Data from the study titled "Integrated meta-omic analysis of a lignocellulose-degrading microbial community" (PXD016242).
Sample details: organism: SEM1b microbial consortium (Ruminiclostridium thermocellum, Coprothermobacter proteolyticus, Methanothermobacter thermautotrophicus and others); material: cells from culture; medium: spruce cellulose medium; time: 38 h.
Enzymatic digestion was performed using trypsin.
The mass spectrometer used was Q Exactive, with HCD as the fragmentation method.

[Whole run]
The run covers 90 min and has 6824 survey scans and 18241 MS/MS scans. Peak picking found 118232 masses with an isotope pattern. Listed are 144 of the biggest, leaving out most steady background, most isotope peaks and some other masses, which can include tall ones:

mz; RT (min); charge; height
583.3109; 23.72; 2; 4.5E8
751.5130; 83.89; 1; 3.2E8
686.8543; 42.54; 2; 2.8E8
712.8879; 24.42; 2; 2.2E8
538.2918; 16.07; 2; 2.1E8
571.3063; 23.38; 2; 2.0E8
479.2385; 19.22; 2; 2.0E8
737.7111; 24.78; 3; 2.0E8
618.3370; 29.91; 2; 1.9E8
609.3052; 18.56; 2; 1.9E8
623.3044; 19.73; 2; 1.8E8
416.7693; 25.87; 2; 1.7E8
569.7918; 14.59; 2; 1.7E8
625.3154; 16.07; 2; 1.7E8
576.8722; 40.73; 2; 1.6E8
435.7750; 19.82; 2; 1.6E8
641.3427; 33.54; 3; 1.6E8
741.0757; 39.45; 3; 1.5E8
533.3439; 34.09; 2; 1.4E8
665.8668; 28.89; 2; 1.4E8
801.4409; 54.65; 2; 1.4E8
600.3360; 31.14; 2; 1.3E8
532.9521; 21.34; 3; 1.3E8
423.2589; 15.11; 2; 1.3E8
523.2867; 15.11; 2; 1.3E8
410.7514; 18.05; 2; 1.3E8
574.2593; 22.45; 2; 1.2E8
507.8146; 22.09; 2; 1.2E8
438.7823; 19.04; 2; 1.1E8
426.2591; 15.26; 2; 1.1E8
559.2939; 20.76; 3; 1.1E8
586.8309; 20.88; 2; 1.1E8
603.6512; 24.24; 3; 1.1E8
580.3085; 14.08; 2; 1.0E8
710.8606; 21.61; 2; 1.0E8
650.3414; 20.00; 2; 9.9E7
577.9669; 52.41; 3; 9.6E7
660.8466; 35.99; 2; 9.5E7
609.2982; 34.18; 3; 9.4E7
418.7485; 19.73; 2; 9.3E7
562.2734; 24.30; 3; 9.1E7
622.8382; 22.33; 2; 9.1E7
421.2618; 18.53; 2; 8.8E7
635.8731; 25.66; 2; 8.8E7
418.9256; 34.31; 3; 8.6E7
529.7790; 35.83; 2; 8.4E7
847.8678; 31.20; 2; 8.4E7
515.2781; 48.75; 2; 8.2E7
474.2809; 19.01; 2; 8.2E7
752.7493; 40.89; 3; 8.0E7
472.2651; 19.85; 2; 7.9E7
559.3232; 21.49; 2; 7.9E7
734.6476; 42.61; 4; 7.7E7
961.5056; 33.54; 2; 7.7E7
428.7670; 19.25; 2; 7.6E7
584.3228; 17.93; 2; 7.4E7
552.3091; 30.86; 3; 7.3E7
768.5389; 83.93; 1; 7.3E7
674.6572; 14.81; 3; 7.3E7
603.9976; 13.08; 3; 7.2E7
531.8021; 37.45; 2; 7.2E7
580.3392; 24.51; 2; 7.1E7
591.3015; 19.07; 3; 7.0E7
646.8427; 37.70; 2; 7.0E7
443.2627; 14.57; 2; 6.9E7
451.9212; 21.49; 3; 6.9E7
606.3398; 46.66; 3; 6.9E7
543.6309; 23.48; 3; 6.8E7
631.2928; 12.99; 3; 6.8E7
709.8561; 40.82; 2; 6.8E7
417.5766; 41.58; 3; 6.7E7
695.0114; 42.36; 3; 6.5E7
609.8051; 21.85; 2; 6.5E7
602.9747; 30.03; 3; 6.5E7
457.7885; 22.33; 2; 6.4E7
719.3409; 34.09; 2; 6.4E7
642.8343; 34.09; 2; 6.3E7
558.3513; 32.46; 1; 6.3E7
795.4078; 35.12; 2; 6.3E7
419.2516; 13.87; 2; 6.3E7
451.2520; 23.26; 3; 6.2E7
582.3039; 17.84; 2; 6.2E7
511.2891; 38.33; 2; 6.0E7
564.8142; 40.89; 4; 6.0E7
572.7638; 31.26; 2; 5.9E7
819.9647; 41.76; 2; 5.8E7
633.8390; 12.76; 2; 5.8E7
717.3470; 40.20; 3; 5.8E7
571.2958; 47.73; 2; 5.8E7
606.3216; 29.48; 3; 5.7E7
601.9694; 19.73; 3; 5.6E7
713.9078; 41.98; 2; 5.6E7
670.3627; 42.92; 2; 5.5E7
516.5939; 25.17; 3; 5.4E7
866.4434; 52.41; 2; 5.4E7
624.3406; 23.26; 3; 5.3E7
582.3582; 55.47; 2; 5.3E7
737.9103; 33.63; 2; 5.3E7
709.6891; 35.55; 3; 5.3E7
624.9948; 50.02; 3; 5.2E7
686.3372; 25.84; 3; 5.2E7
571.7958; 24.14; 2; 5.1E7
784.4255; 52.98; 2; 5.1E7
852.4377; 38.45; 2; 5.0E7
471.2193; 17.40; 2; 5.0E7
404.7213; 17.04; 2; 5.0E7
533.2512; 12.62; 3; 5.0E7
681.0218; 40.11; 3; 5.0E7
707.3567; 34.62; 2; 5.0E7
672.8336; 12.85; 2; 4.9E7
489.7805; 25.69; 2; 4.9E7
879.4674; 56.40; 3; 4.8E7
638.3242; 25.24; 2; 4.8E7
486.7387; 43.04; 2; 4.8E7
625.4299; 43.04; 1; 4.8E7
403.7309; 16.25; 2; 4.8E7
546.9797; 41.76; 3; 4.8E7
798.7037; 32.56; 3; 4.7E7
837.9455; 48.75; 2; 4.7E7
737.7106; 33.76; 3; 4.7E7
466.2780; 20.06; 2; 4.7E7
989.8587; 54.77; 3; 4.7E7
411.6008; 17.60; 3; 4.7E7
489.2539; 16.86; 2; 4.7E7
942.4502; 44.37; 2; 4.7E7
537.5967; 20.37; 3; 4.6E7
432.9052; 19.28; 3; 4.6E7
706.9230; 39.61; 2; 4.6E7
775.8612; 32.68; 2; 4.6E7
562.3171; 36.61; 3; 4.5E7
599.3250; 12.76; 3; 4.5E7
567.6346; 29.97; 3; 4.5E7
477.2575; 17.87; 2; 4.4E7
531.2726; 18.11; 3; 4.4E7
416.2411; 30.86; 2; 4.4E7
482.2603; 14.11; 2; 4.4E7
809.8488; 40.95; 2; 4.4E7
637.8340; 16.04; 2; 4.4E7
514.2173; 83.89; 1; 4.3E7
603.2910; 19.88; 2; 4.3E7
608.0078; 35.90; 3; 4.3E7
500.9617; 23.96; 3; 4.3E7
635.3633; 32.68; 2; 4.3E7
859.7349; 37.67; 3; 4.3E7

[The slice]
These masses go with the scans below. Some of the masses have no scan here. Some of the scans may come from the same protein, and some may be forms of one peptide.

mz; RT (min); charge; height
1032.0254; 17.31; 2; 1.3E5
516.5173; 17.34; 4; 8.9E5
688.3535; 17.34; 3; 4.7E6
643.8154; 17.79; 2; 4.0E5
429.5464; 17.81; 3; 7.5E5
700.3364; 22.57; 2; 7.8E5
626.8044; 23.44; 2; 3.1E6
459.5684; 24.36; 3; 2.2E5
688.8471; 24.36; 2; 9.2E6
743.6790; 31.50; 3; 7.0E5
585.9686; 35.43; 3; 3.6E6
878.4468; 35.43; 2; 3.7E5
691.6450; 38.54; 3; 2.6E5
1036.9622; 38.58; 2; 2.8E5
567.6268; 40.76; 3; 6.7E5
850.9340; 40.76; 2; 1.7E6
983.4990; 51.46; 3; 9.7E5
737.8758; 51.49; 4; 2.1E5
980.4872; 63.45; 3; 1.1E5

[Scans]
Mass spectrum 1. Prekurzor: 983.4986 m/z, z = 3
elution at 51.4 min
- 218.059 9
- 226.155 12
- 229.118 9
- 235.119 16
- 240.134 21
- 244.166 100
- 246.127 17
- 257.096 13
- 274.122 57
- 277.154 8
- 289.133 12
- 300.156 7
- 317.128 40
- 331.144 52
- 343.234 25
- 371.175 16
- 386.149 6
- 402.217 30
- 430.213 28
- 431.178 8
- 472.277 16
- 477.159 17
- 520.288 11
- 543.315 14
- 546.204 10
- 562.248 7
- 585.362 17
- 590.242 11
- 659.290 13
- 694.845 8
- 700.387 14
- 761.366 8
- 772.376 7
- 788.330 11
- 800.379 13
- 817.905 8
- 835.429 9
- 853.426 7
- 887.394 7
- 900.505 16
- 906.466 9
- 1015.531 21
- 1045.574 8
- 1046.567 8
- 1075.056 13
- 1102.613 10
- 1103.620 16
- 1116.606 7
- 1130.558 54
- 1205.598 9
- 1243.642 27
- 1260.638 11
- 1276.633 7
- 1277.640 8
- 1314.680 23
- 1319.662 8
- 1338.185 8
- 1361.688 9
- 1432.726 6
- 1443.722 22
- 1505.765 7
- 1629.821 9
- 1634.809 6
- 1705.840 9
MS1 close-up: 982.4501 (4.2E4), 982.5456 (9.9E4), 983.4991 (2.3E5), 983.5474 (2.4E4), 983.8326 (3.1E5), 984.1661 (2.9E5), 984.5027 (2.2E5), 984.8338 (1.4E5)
Fragment annotation: 244.166 y2; 343.234 y3; 472.277 y4; 585.362 y5; 700.387 y6; 900.505 y8; 1015.531 y9; 1130.558 y10; 1243.642 y11; 1314.680 y12; 1443.722 y13; 1629.821 y15; 1075.056 y20++; 1338.185 y25++; 274.122 b2; 331.144 b3; 430.213 b4; 590.242 b5; 800.379 b7; 1319.662 b12; 1505.765 b14; 1634.809 b15; 817.905 b15++; 1705.840 b16; 853.426 b16++; 226.155 y2-H2O; 694.845 b13-H2O++; 246.127 a2; 402.217 a4; 562.248 a5; 218.059 int C[Carbamidomethyl]G; 229.118 int VE; 235.119 int PH; 300.156 int VEA; 317.128 int C[Carbamidomethyl]GV; 371.175 int C[Carbamidomethyl]PI; 431.178 int IDDS; 477.159 int C[Carbamidomethyl]GVC[Carbamidomethyl]; 520.288 int PHTLA
Likeliest peptide: IC[Carbamidomethyl]GVC[Carbamidomethyl]PIPHTLASVEAIDDSLDIEVPK
Conf.: 0.99
From: Coenzyme F420 hydrogenase subunit alpha (frhA, P19496, Methanothermobacter thermautotrophicus)

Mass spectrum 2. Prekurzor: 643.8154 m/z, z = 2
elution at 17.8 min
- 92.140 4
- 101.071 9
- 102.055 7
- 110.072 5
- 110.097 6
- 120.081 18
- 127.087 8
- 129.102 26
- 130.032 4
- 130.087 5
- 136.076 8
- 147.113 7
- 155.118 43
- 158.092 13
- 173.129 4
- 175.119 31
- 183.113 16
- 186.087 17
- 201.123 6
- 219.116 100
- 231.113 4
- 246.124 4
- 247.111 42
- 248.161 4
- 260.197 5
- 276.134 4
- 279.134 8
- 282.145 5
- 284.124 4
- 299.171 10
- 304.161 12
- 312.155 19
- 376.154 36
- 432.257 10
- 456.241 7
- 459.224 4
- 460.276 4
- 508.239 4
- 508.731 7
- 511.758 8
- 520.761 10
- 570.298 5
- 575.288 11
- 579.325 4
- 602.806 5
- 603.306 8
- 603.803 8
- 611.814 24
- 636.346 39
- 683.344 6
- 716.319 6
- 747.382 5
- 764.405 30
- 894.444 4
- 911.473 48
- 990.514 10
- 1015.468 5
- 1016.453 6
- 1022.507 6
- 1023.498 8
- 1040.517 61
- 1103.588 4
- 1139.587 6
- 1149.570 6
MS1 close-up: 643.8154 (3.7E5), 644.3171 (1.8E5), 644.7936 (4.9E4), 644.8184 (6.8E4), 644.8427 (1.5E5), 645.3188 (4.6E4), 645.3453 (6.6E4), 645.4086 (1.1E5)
Fragment annotation: 175.119 y1; 304.161 y2; 432.257 y3; 579.325 y4; 636.346 y5; 764.405 y6; 911.473 y7; 456.241 y7++; 1040.517 y8; 520.761 y8++; 1139.587 y9; 570.298 y9++; 247.111 b2; 376.154 b3; 158.092 y1-NH3; 747.382 y6-NH3; 894.444 y7-NH3; 1022.507 y8-H2O; 1023.498 y8-NH3; 511.758 y8-H2O++; 183.113 b2-CH4SO; 312.155 b3-CH4SO; 459.224 b4-CH4SO; 219.116 a2; 611.814 parent-CH4SO++; 186.087 int QG; 276.134 int FQ; 101.071 immonium Q; 102.055 immonium E; 120.081 immonium F
Likeliest peptide: M[Oxidation]VEFQGFKER
Conf.: 0.99
From: Coenzyme F420 hydrogenase subunit alpha (frhA, P19496, Methanothermobacter thermautotrophicus)

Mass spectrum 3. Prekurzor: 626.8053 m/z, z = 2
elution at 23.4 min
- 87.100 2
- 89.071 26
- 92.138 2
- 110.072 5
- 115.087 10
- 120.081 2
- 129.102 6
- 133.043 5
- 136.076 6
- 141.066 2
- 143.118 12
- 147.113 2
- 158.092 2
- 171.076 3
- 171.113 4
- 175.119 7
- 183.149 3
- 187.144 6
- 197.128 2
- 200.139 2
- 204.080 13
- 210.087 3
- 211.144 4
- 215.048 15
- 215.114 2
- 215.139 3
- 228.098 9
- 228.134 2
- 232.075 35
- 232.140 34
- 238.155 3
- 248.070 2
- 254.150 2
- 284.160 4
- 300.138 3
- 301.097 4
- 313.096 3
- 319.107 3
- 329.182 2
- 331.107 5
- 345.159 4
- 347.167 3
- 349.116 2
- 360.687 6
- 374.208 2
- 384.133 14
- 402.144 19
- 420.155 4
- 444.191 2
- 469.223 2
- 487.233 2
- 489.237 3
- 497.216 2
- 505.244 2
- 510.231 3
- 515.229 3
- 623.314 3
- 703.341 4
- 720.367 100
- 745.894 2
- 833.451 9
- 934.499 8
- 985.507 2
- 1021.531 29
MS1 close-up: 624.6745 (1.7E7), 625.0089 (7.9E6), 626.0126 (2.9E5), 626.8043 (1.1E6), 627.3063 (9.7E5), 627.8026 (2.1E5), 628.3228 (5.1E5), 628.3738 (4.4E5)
Fragment annotation: 175.119 y1; 232.140 y2; 347.167 y3; 510.231 y4; 623.314 y5; 720.367 y6; 360.687 y6++; 833.451 y7; 934.499 y8; 1021.531 y9; 232.075 b2; 319.107 b3; 420.155 b4; 158.092 y1-NH3; 215.114 y2-NH3; 703.341 y6-NH3; 301.097 b3-H2O; 402.144 b4-H2O; 515.229 b5-H2O; 204.080 a2; 183.149 int IP-CO; 187.144 int TI-CO; 197.128 int TI-H2O; 211.144 int IP; 215.139 int TI; 248.070 int C[Carbamidomethyl]S; 331.107 int C[Carbamidomethyl]ST-H2O; 349.116 int C[Carbamidomethyl]ST; 374.208 int PLY; 489.237 int PLYD; 133.043 immonium C(cam); 136.076 immonium Y
Likeliest peptide: AC[Carbamidomethyl]STIPLYDGR
Conf.: 0.99
From: Coenzyme F420 hydrogenase subunit alpha (frhA, P19496, Methanothermobacter thermautotrophicus)

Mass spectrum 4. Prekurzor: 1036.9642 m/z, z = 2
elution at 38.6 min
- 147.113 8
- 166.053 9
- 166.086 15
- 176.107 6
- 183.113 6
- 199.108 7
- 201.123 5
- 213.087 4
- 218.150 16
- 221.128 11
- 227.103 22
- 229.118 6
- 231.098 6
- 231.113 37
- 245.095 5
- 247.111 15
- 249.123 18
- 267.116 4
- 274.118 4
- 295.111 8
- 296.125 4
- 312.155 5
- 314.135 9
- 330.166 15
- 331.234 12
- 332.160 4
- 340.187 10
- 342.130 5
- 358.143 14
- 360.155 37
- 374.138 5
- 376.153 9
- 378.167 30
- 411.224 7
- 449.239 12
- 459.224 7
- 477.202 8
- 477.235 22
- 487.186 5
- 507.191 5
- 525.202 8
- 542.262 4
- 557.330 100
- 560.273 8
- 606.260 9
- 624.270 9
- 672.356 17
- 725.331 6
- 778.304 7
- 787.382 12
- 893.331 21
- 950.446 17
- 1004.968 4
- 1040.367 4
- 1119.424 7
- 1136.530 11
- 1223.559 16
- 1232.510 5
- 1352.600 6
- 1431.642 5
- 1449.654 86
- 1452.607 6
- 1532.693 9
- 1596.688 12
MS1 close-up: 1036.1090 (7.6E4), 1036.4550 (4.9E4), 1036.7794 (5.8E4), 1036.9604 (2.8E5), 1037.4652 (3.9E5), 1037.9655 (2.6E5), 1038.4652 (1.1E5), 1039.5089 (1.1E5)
Fragment annotation: 147.113 y1; 218.150 y2; 331.234 y3; 557.330 y5; 672.356 y6; 787.382 y7; 950.446 y8; 1136.530 y9; 1223.559 y10; 1352.600 y11; 1449.654 y12; 725.331 y12++; 1596.688 y13; 249.123 b2; 378.167 b3; 477.235 b4; 624.270 b5; 201.123 y2-NH3; 1431.642 y12-H2O; 1532.693 y13-CH4SO; 231.113 b2-H2O; 360.155 b3-H2O; 459.224 b4-H2O; 560.273 b5-CH4SO; 606.260 b5-H2O; 221.128 a2; 449.239 a4; 1004.968 parent-CH4SO++; 199.108 int PE-CO; 213.087 int DP; 227.103 int PE; 229.118 int EV; 231.098 int TE; 245.095 int M[Oxidation]P; 247.111 int VM[Oxidation]; 274.118 int SW; 296.125 int PES-H2O; 312.155 int TEV-H2O; 314.135 int PES; 330.166 int TEV; 340.187 int PEI; 342.130 int DPE; 358.143 int EVM[Oxidation]-H2O; 374.138 int M[Oxidation]PE; 376.153 int EVM[Oxidation]; 411.224 int PEIA; 477.202 int TEVM[Oxidation]; 778.304 int PESWYD
Likeliest peptide: FTEVM[Oxidation]PESWYDDPEIAK
Conf.: 0.99
From: Coenzyme F420 hydrogenase subunit alpha (frhA, P19496, Methanothermobacter thermautotrophicus)

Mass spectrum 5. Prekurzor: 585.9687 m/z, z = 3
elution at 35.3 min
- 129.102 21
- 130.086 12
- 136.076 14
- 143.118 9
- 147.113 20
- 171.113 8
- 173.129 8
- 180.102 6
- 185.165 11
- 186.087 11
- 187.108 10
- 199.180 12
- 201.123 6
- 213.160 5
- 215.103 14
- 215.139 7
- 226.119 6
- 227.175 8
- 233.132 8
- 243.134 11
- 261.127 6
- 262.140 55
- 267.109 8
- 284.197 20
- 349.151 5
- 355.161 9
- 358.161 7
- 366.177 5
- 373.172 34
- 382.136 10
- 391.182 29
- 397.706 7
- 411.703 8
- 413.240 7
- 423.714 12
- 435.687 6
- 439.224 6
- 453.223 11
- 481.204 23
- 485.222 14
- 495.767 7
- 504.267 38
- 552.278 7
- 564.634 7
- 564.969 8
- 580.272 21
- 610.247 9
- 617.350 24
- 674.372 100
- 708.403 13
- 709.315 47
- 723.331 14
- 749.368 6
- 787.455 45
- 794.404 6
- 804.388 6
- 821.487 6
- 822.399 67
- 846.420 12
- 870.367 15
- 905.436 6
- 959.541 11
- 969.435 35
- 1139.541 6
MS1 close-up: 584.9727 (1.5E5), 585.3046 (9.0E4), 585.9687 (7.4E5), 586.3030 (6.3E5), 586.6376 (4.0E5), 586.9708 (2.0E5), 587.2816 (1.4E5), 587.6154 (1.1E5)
Fragment annotation: 147.113 y1; 262.140 y2; 391.182 y3; 504.267 y4; 617.350 y5; 674.372 y6; 787.455 y7; 215.103 b2; 481.204 b4; 580.272 b5; 709.315 b6; 355.161 b6++; 822.399 b7; 411.703 b7++; 969.435 b8; 485.222 b8++; 1139.541 b10; 129.102 y1-H2O; 130.086 y1-NH3; 373.172 y3-H2O; 804.388 b7-H2O; 905.436 b8-CH4SO; 187.108 a2; 552.278 a5; 794.404 a7; 564.634 parent-CH4SO+++; 143.118 int IG-CO; 171.113 int IG; 199.180 int LI-CO; 215.139 int EL-CO; 227.175 int LI; 233.132 int LM[Oxidation]-CO; 243.134 int EL; 261.127 int LM[Oxidation]; 267.109 int EH; 284.197 int IGL; 358.161 int IED; 366.177 int EHV; 382.136 int DEH; 413.240 int GLIE; 564.969 parent-CH4SO+++ isotope
Likeliest peptide: VDEHVELM[Oxidation]IGLIEDK
Conf.: 0.99
From: Coenzyme F420 hydrogenase subunit alpha (frhA, P19496, Methanothermobacter thermautotrophicus)

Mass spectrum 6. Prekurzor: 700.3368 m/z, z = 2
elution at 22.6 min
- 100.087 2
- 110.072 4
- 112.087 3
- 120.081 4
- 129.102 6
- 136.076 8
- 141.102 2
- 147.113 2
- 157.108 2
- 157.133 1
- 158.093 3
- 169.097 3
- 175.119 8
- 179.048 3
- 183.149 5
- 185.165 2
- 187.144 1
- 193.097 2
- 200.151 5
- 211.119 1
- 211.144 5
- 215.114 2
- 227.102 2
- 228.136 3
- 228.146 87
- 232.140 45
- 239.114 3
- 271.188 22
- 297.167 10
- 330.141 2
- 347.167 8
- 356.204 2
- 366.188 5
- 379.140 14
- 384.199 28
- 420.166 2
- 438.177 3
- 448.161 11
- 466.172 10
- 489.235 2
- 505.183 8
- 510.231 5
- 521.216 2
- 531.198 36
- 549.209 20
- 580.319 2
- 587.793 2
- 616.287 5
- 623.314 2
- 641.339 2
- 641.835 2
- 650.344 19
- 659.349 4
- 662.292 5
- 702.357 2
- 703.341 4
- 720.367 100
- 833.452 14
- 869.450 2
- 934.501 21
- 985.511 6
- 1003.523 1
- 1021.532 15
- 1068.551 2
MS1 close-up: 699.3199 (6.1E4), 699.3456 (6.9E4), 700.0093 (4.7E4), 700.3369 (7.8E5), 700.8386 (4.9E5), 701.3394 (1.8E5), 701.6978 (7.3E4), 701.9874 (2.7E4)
Compared with scan 3, the neutral mass is about 147.06 Da heavier. Recurring here: scan 3's y2, y3, y4, y5, y6, y7, y8 and y9. Shifted by that mass: that scan's b2 to 379.140 (b3 here), b3 to 466.172 (b4 here).
Fragment annotation: 175.119 y1; 232.140 y2; 347.167 y3; 510.231 y4; 623.314 y5; 720.367 y6; 833.452 y7; 934.501 y8; 1021.532 y9; 228.146 b2; 379.140 b3; 466.172 b4; 157.108 y1-H2O; 158.093 y1-NH3; 215.114 y2-NH3; 330.141 y3-NH3; 702.357 y6-H2O; 703.341 y6-NH3; 1003.523 y9-H2O; 211.119 b2-NH3; 448.161 b4-H2O; 549.209 b5-H2O; 662.292 b6-H2O; 200.151 a2; 438.177 a4; 183.149 int IP-CO; 211.144 int IP; 489.235 int PLYD; 112.087 immonium R-NH3; 136.076 immonium Y
Likeliest peptide: RAC[Trioxidation]STIPLYDGR
Conf.: 0.90
From: Coenzyme F420 hydrogenase subunit alpha (frhA, P19496, Methanothermobacter thermautotrophicus)

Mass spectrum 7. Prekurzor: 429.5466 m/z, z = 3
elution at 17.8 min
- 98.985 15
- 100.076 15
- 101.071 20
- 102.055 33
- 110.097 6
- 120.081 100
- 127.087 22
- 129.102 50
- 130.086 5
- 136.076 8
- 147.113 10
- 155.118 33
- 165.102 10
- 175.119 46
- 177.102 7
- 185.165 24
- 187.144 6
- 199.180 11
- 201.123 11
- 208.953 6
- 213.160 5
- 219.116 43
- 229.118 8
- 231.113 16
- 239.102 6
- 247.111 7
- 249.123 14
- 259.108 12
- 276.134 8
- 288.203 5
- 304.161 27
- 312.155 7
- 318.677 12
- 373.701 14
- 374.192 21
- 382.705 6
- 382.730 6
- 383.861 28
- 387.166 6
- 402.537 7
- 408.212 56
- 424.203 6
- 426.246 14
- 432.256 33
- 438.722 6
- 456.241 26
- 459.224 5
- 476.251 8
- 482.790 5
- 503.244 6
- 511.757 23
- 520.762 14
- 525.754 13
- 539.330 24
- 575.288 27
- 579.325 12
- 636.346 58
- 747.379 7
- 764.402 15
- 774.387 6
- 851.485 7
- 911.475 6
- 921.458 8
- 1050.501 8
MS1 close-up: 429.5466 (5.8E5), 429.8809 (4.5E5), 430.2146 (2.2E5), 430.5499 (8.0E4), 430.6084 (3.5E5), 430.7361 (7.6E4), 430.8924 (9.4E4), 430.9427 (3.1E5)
The same neutral mass as scan 2, at another charge and at about the same time. The peaks in common include scan 2's y2, y3, y4, y5, y6, y7, y7++ and y8++.
Fragment annotation: 175.119 y1; 304.161 y2; 432.256 y3; 579.325 y4; 636.346 y5; 318.677 y5++; 764.402 y6; 382.705 y6++; 911.475 y7; 456.241 y7++; 520.762 y8++; 247.111 b2; 747.379 y6-NH3; 373.701 y6-H2O++; 374.192 y6-NH3++; 511.757 y8-H2O++; 312.155 b3-CH4SO; 459.224 b4-CH4SO; 219.116 a2; 408.212 parent-CH4SO+++; 201.123 int VE-CO; 229.118 int VE; 276.134 int FQ; 101.071 immonium Q; 102.055 immonium E; 120.081 immonium F
Likeliest peptide: M[Oxidation]VEFQGFKER
Conf.: 0.99
From: Coenzyme F420 hydrogenase subunit alpha (frhA, P19496, Methanothermobacter thermautotrophicus)

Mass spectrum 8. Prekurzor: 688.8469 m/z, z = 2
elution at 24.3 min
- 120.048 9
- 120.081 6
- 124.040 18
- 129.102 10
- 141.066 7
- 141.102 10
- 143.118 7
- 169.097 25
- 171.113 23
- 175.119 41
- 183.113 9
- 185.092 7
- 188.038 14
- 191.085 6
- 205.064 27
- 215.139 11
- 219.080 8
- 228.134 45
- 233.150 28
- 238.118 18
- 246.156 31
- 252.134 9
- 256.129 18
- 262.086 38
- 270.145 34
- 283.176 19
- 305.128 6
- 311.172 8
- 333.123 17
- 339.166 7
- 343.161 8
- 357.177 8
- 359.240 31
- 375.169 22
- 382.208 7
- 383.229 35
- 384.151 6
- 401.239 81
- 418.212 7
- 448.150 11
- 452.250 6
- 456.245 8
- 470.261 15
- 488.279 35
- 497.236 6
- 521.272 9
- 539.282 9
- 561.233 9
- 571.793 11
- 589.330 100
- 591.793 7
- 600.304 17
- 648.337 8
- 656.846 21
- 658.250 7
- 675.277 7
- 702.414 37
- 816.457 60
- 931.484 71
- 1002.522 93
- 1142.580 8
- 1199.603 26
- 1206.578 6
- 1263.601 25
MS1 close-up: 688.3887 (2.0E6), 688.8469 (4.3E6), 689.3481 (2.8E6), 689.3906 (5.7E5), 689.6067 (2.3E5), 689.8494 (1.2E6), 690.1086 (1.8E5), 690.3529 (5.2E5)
Fragment annotation: 175.119 y1; 246.156 y2; 359.240 y3; 488.279 y4; 589.330 y5; 702.414 y6; 816.457 y7; 931.484 y8; 1002.522 y9; 1206.578 y11; 1263.601 y12; 171.113 b2; 228.134 b3; 375.169 b4; 561.233 b6; 675.277 b7; 1142.580 y11-CH4SO; 1199.603 y12-CH4SO; 311.172 b4-CH4SO; 382.208 b5-CH4SO; 497.236 b6-CH4SO; 658.250 b7-NH3; 143.118 a2; 656.846 parent-CH4SO++; 191.085 int M[Oxidation]A-CO; 205.064 int GM[Oxidation]; 215.139 int IT; 219.080 int M[Oxidation]A; 262.086 int GGM[Oxidation]; 333.123 int GGM[Oxidation]A; 343.161 int DNI; 448.150 int M[Oxidation]ADN
Likeliest peptide: IGGM[Oxidation]ADNITELAR
Conf.: 0.99
From: Coenzyme F420 hydrogenase subunit alpha (frhA, P19496, Methanothermobacter thermautotrophicus)

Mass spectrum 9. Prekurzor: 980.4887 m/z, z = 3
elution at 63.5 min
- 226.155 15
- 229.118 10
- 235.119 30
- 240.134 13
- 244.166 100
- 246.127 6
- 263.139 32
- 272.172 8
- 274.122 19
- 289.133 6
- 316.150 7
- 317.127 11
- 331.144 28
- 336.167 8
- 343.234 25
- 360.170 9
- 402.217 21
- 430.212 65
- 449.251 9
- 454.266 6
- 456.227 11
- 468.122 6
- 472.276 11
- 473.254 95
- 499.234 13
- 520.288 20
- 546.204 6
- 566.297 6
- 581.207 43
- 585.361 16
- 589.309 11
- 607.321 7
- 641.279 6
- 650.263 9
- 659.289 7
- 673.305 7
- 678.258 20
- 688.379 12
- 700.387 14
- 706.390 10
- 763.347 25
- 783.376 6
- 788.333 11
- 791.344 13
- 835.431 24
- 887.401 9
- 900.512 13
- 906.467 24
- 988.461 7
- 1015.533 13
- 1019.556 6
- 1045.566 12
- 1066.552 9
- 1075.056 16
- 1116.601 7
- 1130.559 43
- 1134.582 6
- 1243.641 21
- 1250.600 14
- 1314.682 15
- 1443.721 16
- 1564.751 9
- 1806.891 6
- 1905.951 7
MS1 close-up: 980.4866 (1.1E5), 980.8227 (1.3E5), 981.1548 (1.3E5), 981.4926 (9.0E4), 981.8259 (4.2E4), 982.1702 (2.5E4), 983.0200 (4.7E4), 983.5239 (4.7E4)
Compared with scan 1, the neutral mass is about 9.03 Da lighter. Shared peaks include that scan's y6, y8, y9, y10, y11, y12, y13 and y20++. Moved by the same mass: scan 1's b5 to 581.207, b7 to 791.344.
Fragment annotation: 244.166 y2; 343.234 y3; 472.276 y4; 585.361 y5; 700.387 y6; 900.512 y8; 1015.533 y9; 1130.559 y10; 1243.641 y11; 1314.682 y12; 1443.721 y13; 1075.056 y20++; 274.122 b2; 331.144 b3; 430.212 b4; 581.207 b5; 678.258 b6; 791.344 b7; 226.155 y2-H2O; 454.266 y4-H2O; 1066.552 y20-NH3++; 246.127 a2; 402.217 a4; 650.263 a6; 763.347 a7; 229.118 int VE; 235.119 int PH; 316.150 int SVE; 317.127 int C[Carbamidomethyl]GV; 336.167 int PHT; 449.251 int IPHT; 468.122 int C[Carbamidomethyl]GVC[Trioxidation]; 520.288 int PHTLA; 607.321 int PHTLAS
Likeliest peptide: IC[Carbamidomethyl]GVC[Trioxidation]PIPHTLASVEAIDDSLDIEVPK
Conf.: 0.90
From: Coenzyme F420 hydrogenase subunit alpha (frhA, P19496, Methanothermobacter thermautotrophicus)

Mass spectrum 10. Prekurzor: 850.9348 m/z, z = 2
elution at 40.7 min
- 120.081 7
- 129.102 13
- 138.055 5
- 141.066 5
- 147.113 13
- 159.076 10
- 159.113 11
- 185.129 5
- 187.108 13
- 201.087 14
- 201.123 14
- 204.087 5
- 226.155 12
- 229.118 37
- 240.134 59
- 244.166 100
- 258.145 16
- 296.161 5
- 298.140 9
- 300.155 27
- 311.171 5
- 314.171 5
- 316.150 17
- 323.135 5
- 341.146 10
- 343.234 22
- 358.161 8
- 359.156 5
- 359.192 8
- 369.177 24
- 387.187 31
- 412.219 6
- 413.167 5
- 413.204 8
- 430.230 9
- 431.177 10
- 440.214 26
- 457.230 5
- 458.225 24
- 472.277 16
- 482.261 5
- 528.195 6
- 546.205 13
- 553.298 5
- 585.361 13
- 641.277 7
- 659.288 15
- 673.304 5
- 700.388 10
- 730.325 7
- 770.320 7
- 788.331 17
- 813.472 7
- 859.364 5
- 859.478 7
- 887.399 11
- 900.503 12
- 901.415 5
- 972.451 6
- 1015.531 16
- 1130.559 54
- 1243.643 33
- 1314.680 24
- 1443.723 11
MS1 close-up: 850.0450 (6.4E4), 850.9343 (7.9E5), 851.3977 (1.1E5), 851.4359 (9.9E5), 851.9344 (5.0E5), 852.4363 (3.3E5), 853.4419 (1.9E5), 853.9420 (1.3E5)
Relative to scan 1, this peptide measures about 1247.62 Da lighter. Recurring here: that scan's y5, y6, y8, y9, y10, y11, y12 and y13. Moved by the same mass: that scan's b14 to 258.145 (b3 here), b15 to 387.187 (b4 here), b16 to 458.225 (b5 here).
Fragment annotation: 147.113 y1; 244.166 y2; 343.234 y3; 472.277 y4; 585.361 y5; 700.388 y6; 813.472 y7; 900.503 y8; 1015.531 y9; 1130.559 y10; 1243.643 y11; 1314.680 y12; 1443.723 y13; 159.076 b2; 258.145 b3; 387.187 b4; 458.225 b5; 129.102 y1-H2O; 226.155 y2-H2O; 141.066 b2-H2O; 240.134 b3-H2O; 369.177 b4-H2O; 440.214 b5-H2O; 553.298 b6-H2O; 359.192 a4; 430.230 a5; 159.113 int SV-CO; 185.129 int AI; 187.108 int SV; 201.087 int EA; 201.123 int SL; 229.118 int VE; 296.161 int EAI-H2O; 298.140 int SVE-H2O; 300.155 int VEA; 314.171 int EAI; 316.150 int SVE; 358.161 int DIE; 431.177 int IDDS; 457.230 int DIEV
Likeliest peptide: ASVEAIDDSLDIEVPK
Conf.: 0.99
From: Coenzyme F420 hydrogenase subunit alpha (frhA, P19496, Methanothermobacter thermautotrophicus)

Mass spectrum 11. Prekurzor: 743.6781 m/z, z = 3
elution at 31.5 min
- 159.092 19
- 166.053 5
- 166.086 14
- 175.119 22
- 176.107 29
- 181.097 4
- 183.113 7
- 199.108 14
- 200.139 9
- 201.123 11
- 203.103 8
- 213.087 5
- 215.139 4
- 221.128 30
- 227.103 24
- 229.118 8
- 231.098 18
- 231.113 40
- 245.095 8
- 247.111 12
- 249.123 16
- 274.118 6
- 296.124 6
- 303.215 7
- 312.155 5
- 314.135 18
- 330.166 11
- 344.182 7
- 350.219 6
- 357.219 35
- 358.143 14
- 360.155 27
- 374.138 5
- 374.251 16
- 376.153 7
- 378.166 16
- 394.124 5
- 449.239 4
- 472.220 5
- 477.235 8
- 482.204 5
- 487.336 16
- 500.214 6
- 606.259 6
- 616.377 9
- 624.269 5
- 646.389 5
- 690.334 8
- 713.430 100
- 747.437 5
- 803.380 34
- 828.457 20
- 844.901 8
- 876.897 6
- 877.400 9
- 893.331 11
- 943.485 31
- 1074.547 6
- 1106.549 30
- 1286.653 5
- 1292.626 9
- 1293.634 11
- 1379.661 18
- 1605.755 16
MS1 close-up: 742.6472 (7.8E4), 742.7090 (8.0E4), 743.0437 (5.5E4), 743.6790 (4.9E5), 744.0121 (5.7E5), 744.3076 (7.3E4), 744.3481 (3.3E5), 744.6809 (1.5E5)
Against scan 4, this peptide measures about 156.10 Da heavier. The peaks in common include that scan's b2, b3, b4 and b5. Moved by the same mass: that scan's y1 to 303.215 (y2 here), y2 to 374.251 (y3 here), y3 to 487.336 (y4 here), y5 to 713.430 (y6 here), y6 to 828.457 (y7 here).
Fragment annotation: 175.119 y1; 303.215 y2; 374.251 y3; 487.336 y4; 616.377 y5; 713.430 y6; 357.219 y6++; 828.457 y7; 943.485 y8; 1106.549 y9; 1292.626 y10; 1379.661 y11; 690.334 y11++; 1605.755 y13; 803.380 y13++; 876.897 y14++; 249.123 b2; 378.166 b3; 477.235 b4; 624.269 b5; 844.901 y14-CH4SO++; 231.113 b2-H2O; 360.155 b3-H2O; 606.259 b5-H2O; 221.128 a2; 449.239 a4; 199.108 int PE-CO; 200.139 int AK; 201.123 int EV-CO; 203.103 int TE-CO; 213.087 int DP; 227.103 int PE; 229.118 int EV; 231.098 int TE; 245.095 int M[Oxidation]P; 247.111 int VM[Oxidation]; 274.118 int SW; 296.124 int PES-H2O; 312.155 int TEV-H2O; 314.135 int PES; 330.166 int TEV; 358.143 int EVM[Oxidation]-H2O; 374.138 int M[Oxidation]PE; 376.153 int EVM[Oxidation]; 394.124 int YDD; 500.214 int PESW; 159.092 immonium W; 877.400 y14++ isotope; 1293.634 y10 isotope
Likeliest peptide: FTEVM[Oxidation]PESWYDDPEIAKR
Conf.: 0.99
From: Coenzyme F420 hydrogenase subunit alpha (frhA, P19496, Methanothermobacter thermautotrophicus)

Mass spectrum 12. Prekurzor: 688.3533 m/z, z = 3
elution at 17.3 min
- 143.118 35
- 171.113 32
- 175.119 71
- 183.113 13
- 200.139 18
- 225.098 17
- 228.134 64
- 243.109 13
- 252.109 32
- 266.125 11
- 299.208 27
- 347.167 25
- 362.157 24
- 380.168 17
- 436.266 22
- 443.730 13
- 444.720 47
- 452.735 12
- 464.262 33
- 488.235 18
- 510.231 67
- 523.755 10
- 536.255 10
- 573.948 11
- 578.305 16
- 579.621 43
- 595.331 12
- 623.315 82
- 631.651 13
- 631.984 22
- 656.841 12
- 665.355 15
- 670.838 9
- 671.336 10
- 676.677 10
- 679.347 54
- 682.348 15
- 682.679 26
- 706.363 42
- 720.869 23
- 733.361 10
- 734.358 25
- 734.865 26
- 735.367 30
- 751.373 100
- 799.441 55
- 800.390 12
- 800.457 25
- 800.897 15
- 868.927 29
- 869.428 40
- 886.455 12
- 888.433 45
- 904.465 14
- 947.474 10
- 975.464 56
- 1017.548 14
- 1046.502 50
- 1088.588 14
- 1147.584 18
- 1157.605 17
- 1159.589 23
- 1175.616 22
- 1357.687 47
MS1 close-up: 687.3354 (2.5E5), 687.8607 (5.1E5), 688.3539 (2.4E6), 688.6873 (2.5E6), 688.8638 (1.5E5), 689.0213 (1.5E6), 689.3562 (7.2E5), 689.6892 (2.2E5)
Fragment annotation: 175.119 y1; 347.167 y3; 510.231 y4; 623.315 y5; 751.373 y6; 888.433 y7; 444.720 y7++; 975.464 y8; 488.235 y8++; 1046.502 y9; 523.755 y9++; 1159.589 y10; 1357.687 y12; 679.347 y12++; 800.390 y14++; 868.927 y15++; 631.651 y17+++; 171.113 b2; 228.134 b3; 464.262 b5; 578.305 b6; 706.363 b7; 904.465 b9; 452.735 b9++; 1017.548 b10; 1088.588 b11; 1175.616 b12; 656.841 b13++; 720.869 b14++; 733.361 y6-H2O; 670.838 y12-NH3++; 734.865 y13-NH3++; 886.455 b9-H2O; 443.730 b9-H2O++; 1157.605 b12-H2O; 143.118 a2; 200.139 a3; 436.266 a5; 682.348 parent-H2O+++; 682.679 parent-NH3+++; 225.098 int SH; 243.109 int NQ; 252.109 int HN; 266.125 int HQ; 380.168 int HNQ; 631.984 y17+++ isotope; 671.336 y12-NH3++ isotope; 735.367 y13-NH3++ isotope; 800.897 y14++ isotope; 869.428 y15++ isotope
Likeliest peptide: GLGVHNQPTLASHQIYGDR
Conf.: 0.99
From: Coenzyme F420 hydrogenase subunit alpha (frhA, P19496, Methanothermobacter thermautotrophicus)

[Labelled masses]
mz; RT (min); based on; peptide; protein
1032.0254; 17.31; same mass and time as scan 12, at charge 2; GLGVHNQPTLASHQIYGDR; frhA
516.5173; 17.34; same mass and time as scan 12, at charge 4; GLGVHNQPTLASHQIYGDR; frhA
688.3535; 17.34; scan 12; GLGVHNQPTLASHQIYGDR; frhA
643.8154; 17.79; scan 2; M[Oxidation]VEFQGFKER; frhA
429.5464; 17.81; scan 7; M[Oxidation]VEFQGFKER; frhA
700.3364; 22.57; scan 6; RAC[Trioxidation]STIPLYDGR; frhA
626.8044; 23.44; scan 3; AC[Carbamidomethyl]STIPLYDGR; frhA
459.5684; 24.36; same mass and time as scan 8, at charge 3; IGGM[Oxidation]ADNITELAR; frhA
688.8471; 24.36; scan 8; IGGM[Oxidation]ADNITELAR; frhA
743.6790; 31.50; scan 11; FTEVM[Oxidation]PESWYDDPEIAKR; frhA
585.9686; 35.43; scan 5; VDEHVELM[Oxidation]IGLIEDK; frhA
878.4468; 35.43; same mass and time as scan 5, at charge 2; VDEHVELM[Oxidation]IGLIEDK; frhA
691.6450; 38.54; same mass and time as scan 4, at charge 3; FTEVM[Oxidation]PESWYDDPEIAK; frhA
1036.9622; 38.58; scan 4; FTEVM[Oxidation]PESWYDDPEIAK; frhA
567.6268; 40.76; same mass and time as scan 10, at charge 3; ASVEAIDDSLDIEVPK; frhA
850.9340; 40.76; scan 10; ASVEAIDDSLDIEVPK; frhA
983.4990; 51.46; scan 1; IC[Carbamidomethyl]GVC[Carbamidomethyl]PIPHTLASVEAIDDSLDIEVPK; frhA
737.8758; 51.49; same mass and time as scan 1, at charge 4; IC[Carbamidomethyl]GVC[Carbamidomethyl]PIPHTLASVEAIDDSLDIEVPK; frhA
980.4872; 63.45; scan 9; IC[Carbamidomethyl]GVC[Trioxidation]PIPHTLASVEAIDDSLDIEVPK; frhA

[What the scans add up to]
- Scans 1, 2, 3, 4, 5, 6, 7, 8, 9, 10, 11 and 12: 10 peptides of Coenzyme F420 hydrogenase subunit alpha (frhA, P19496, Methanothermobacter thermautotrophicus). These scans cover residues 62-88, 156-168, 182-196, 201-219, 227-255 and 265-274 of its 405 residues.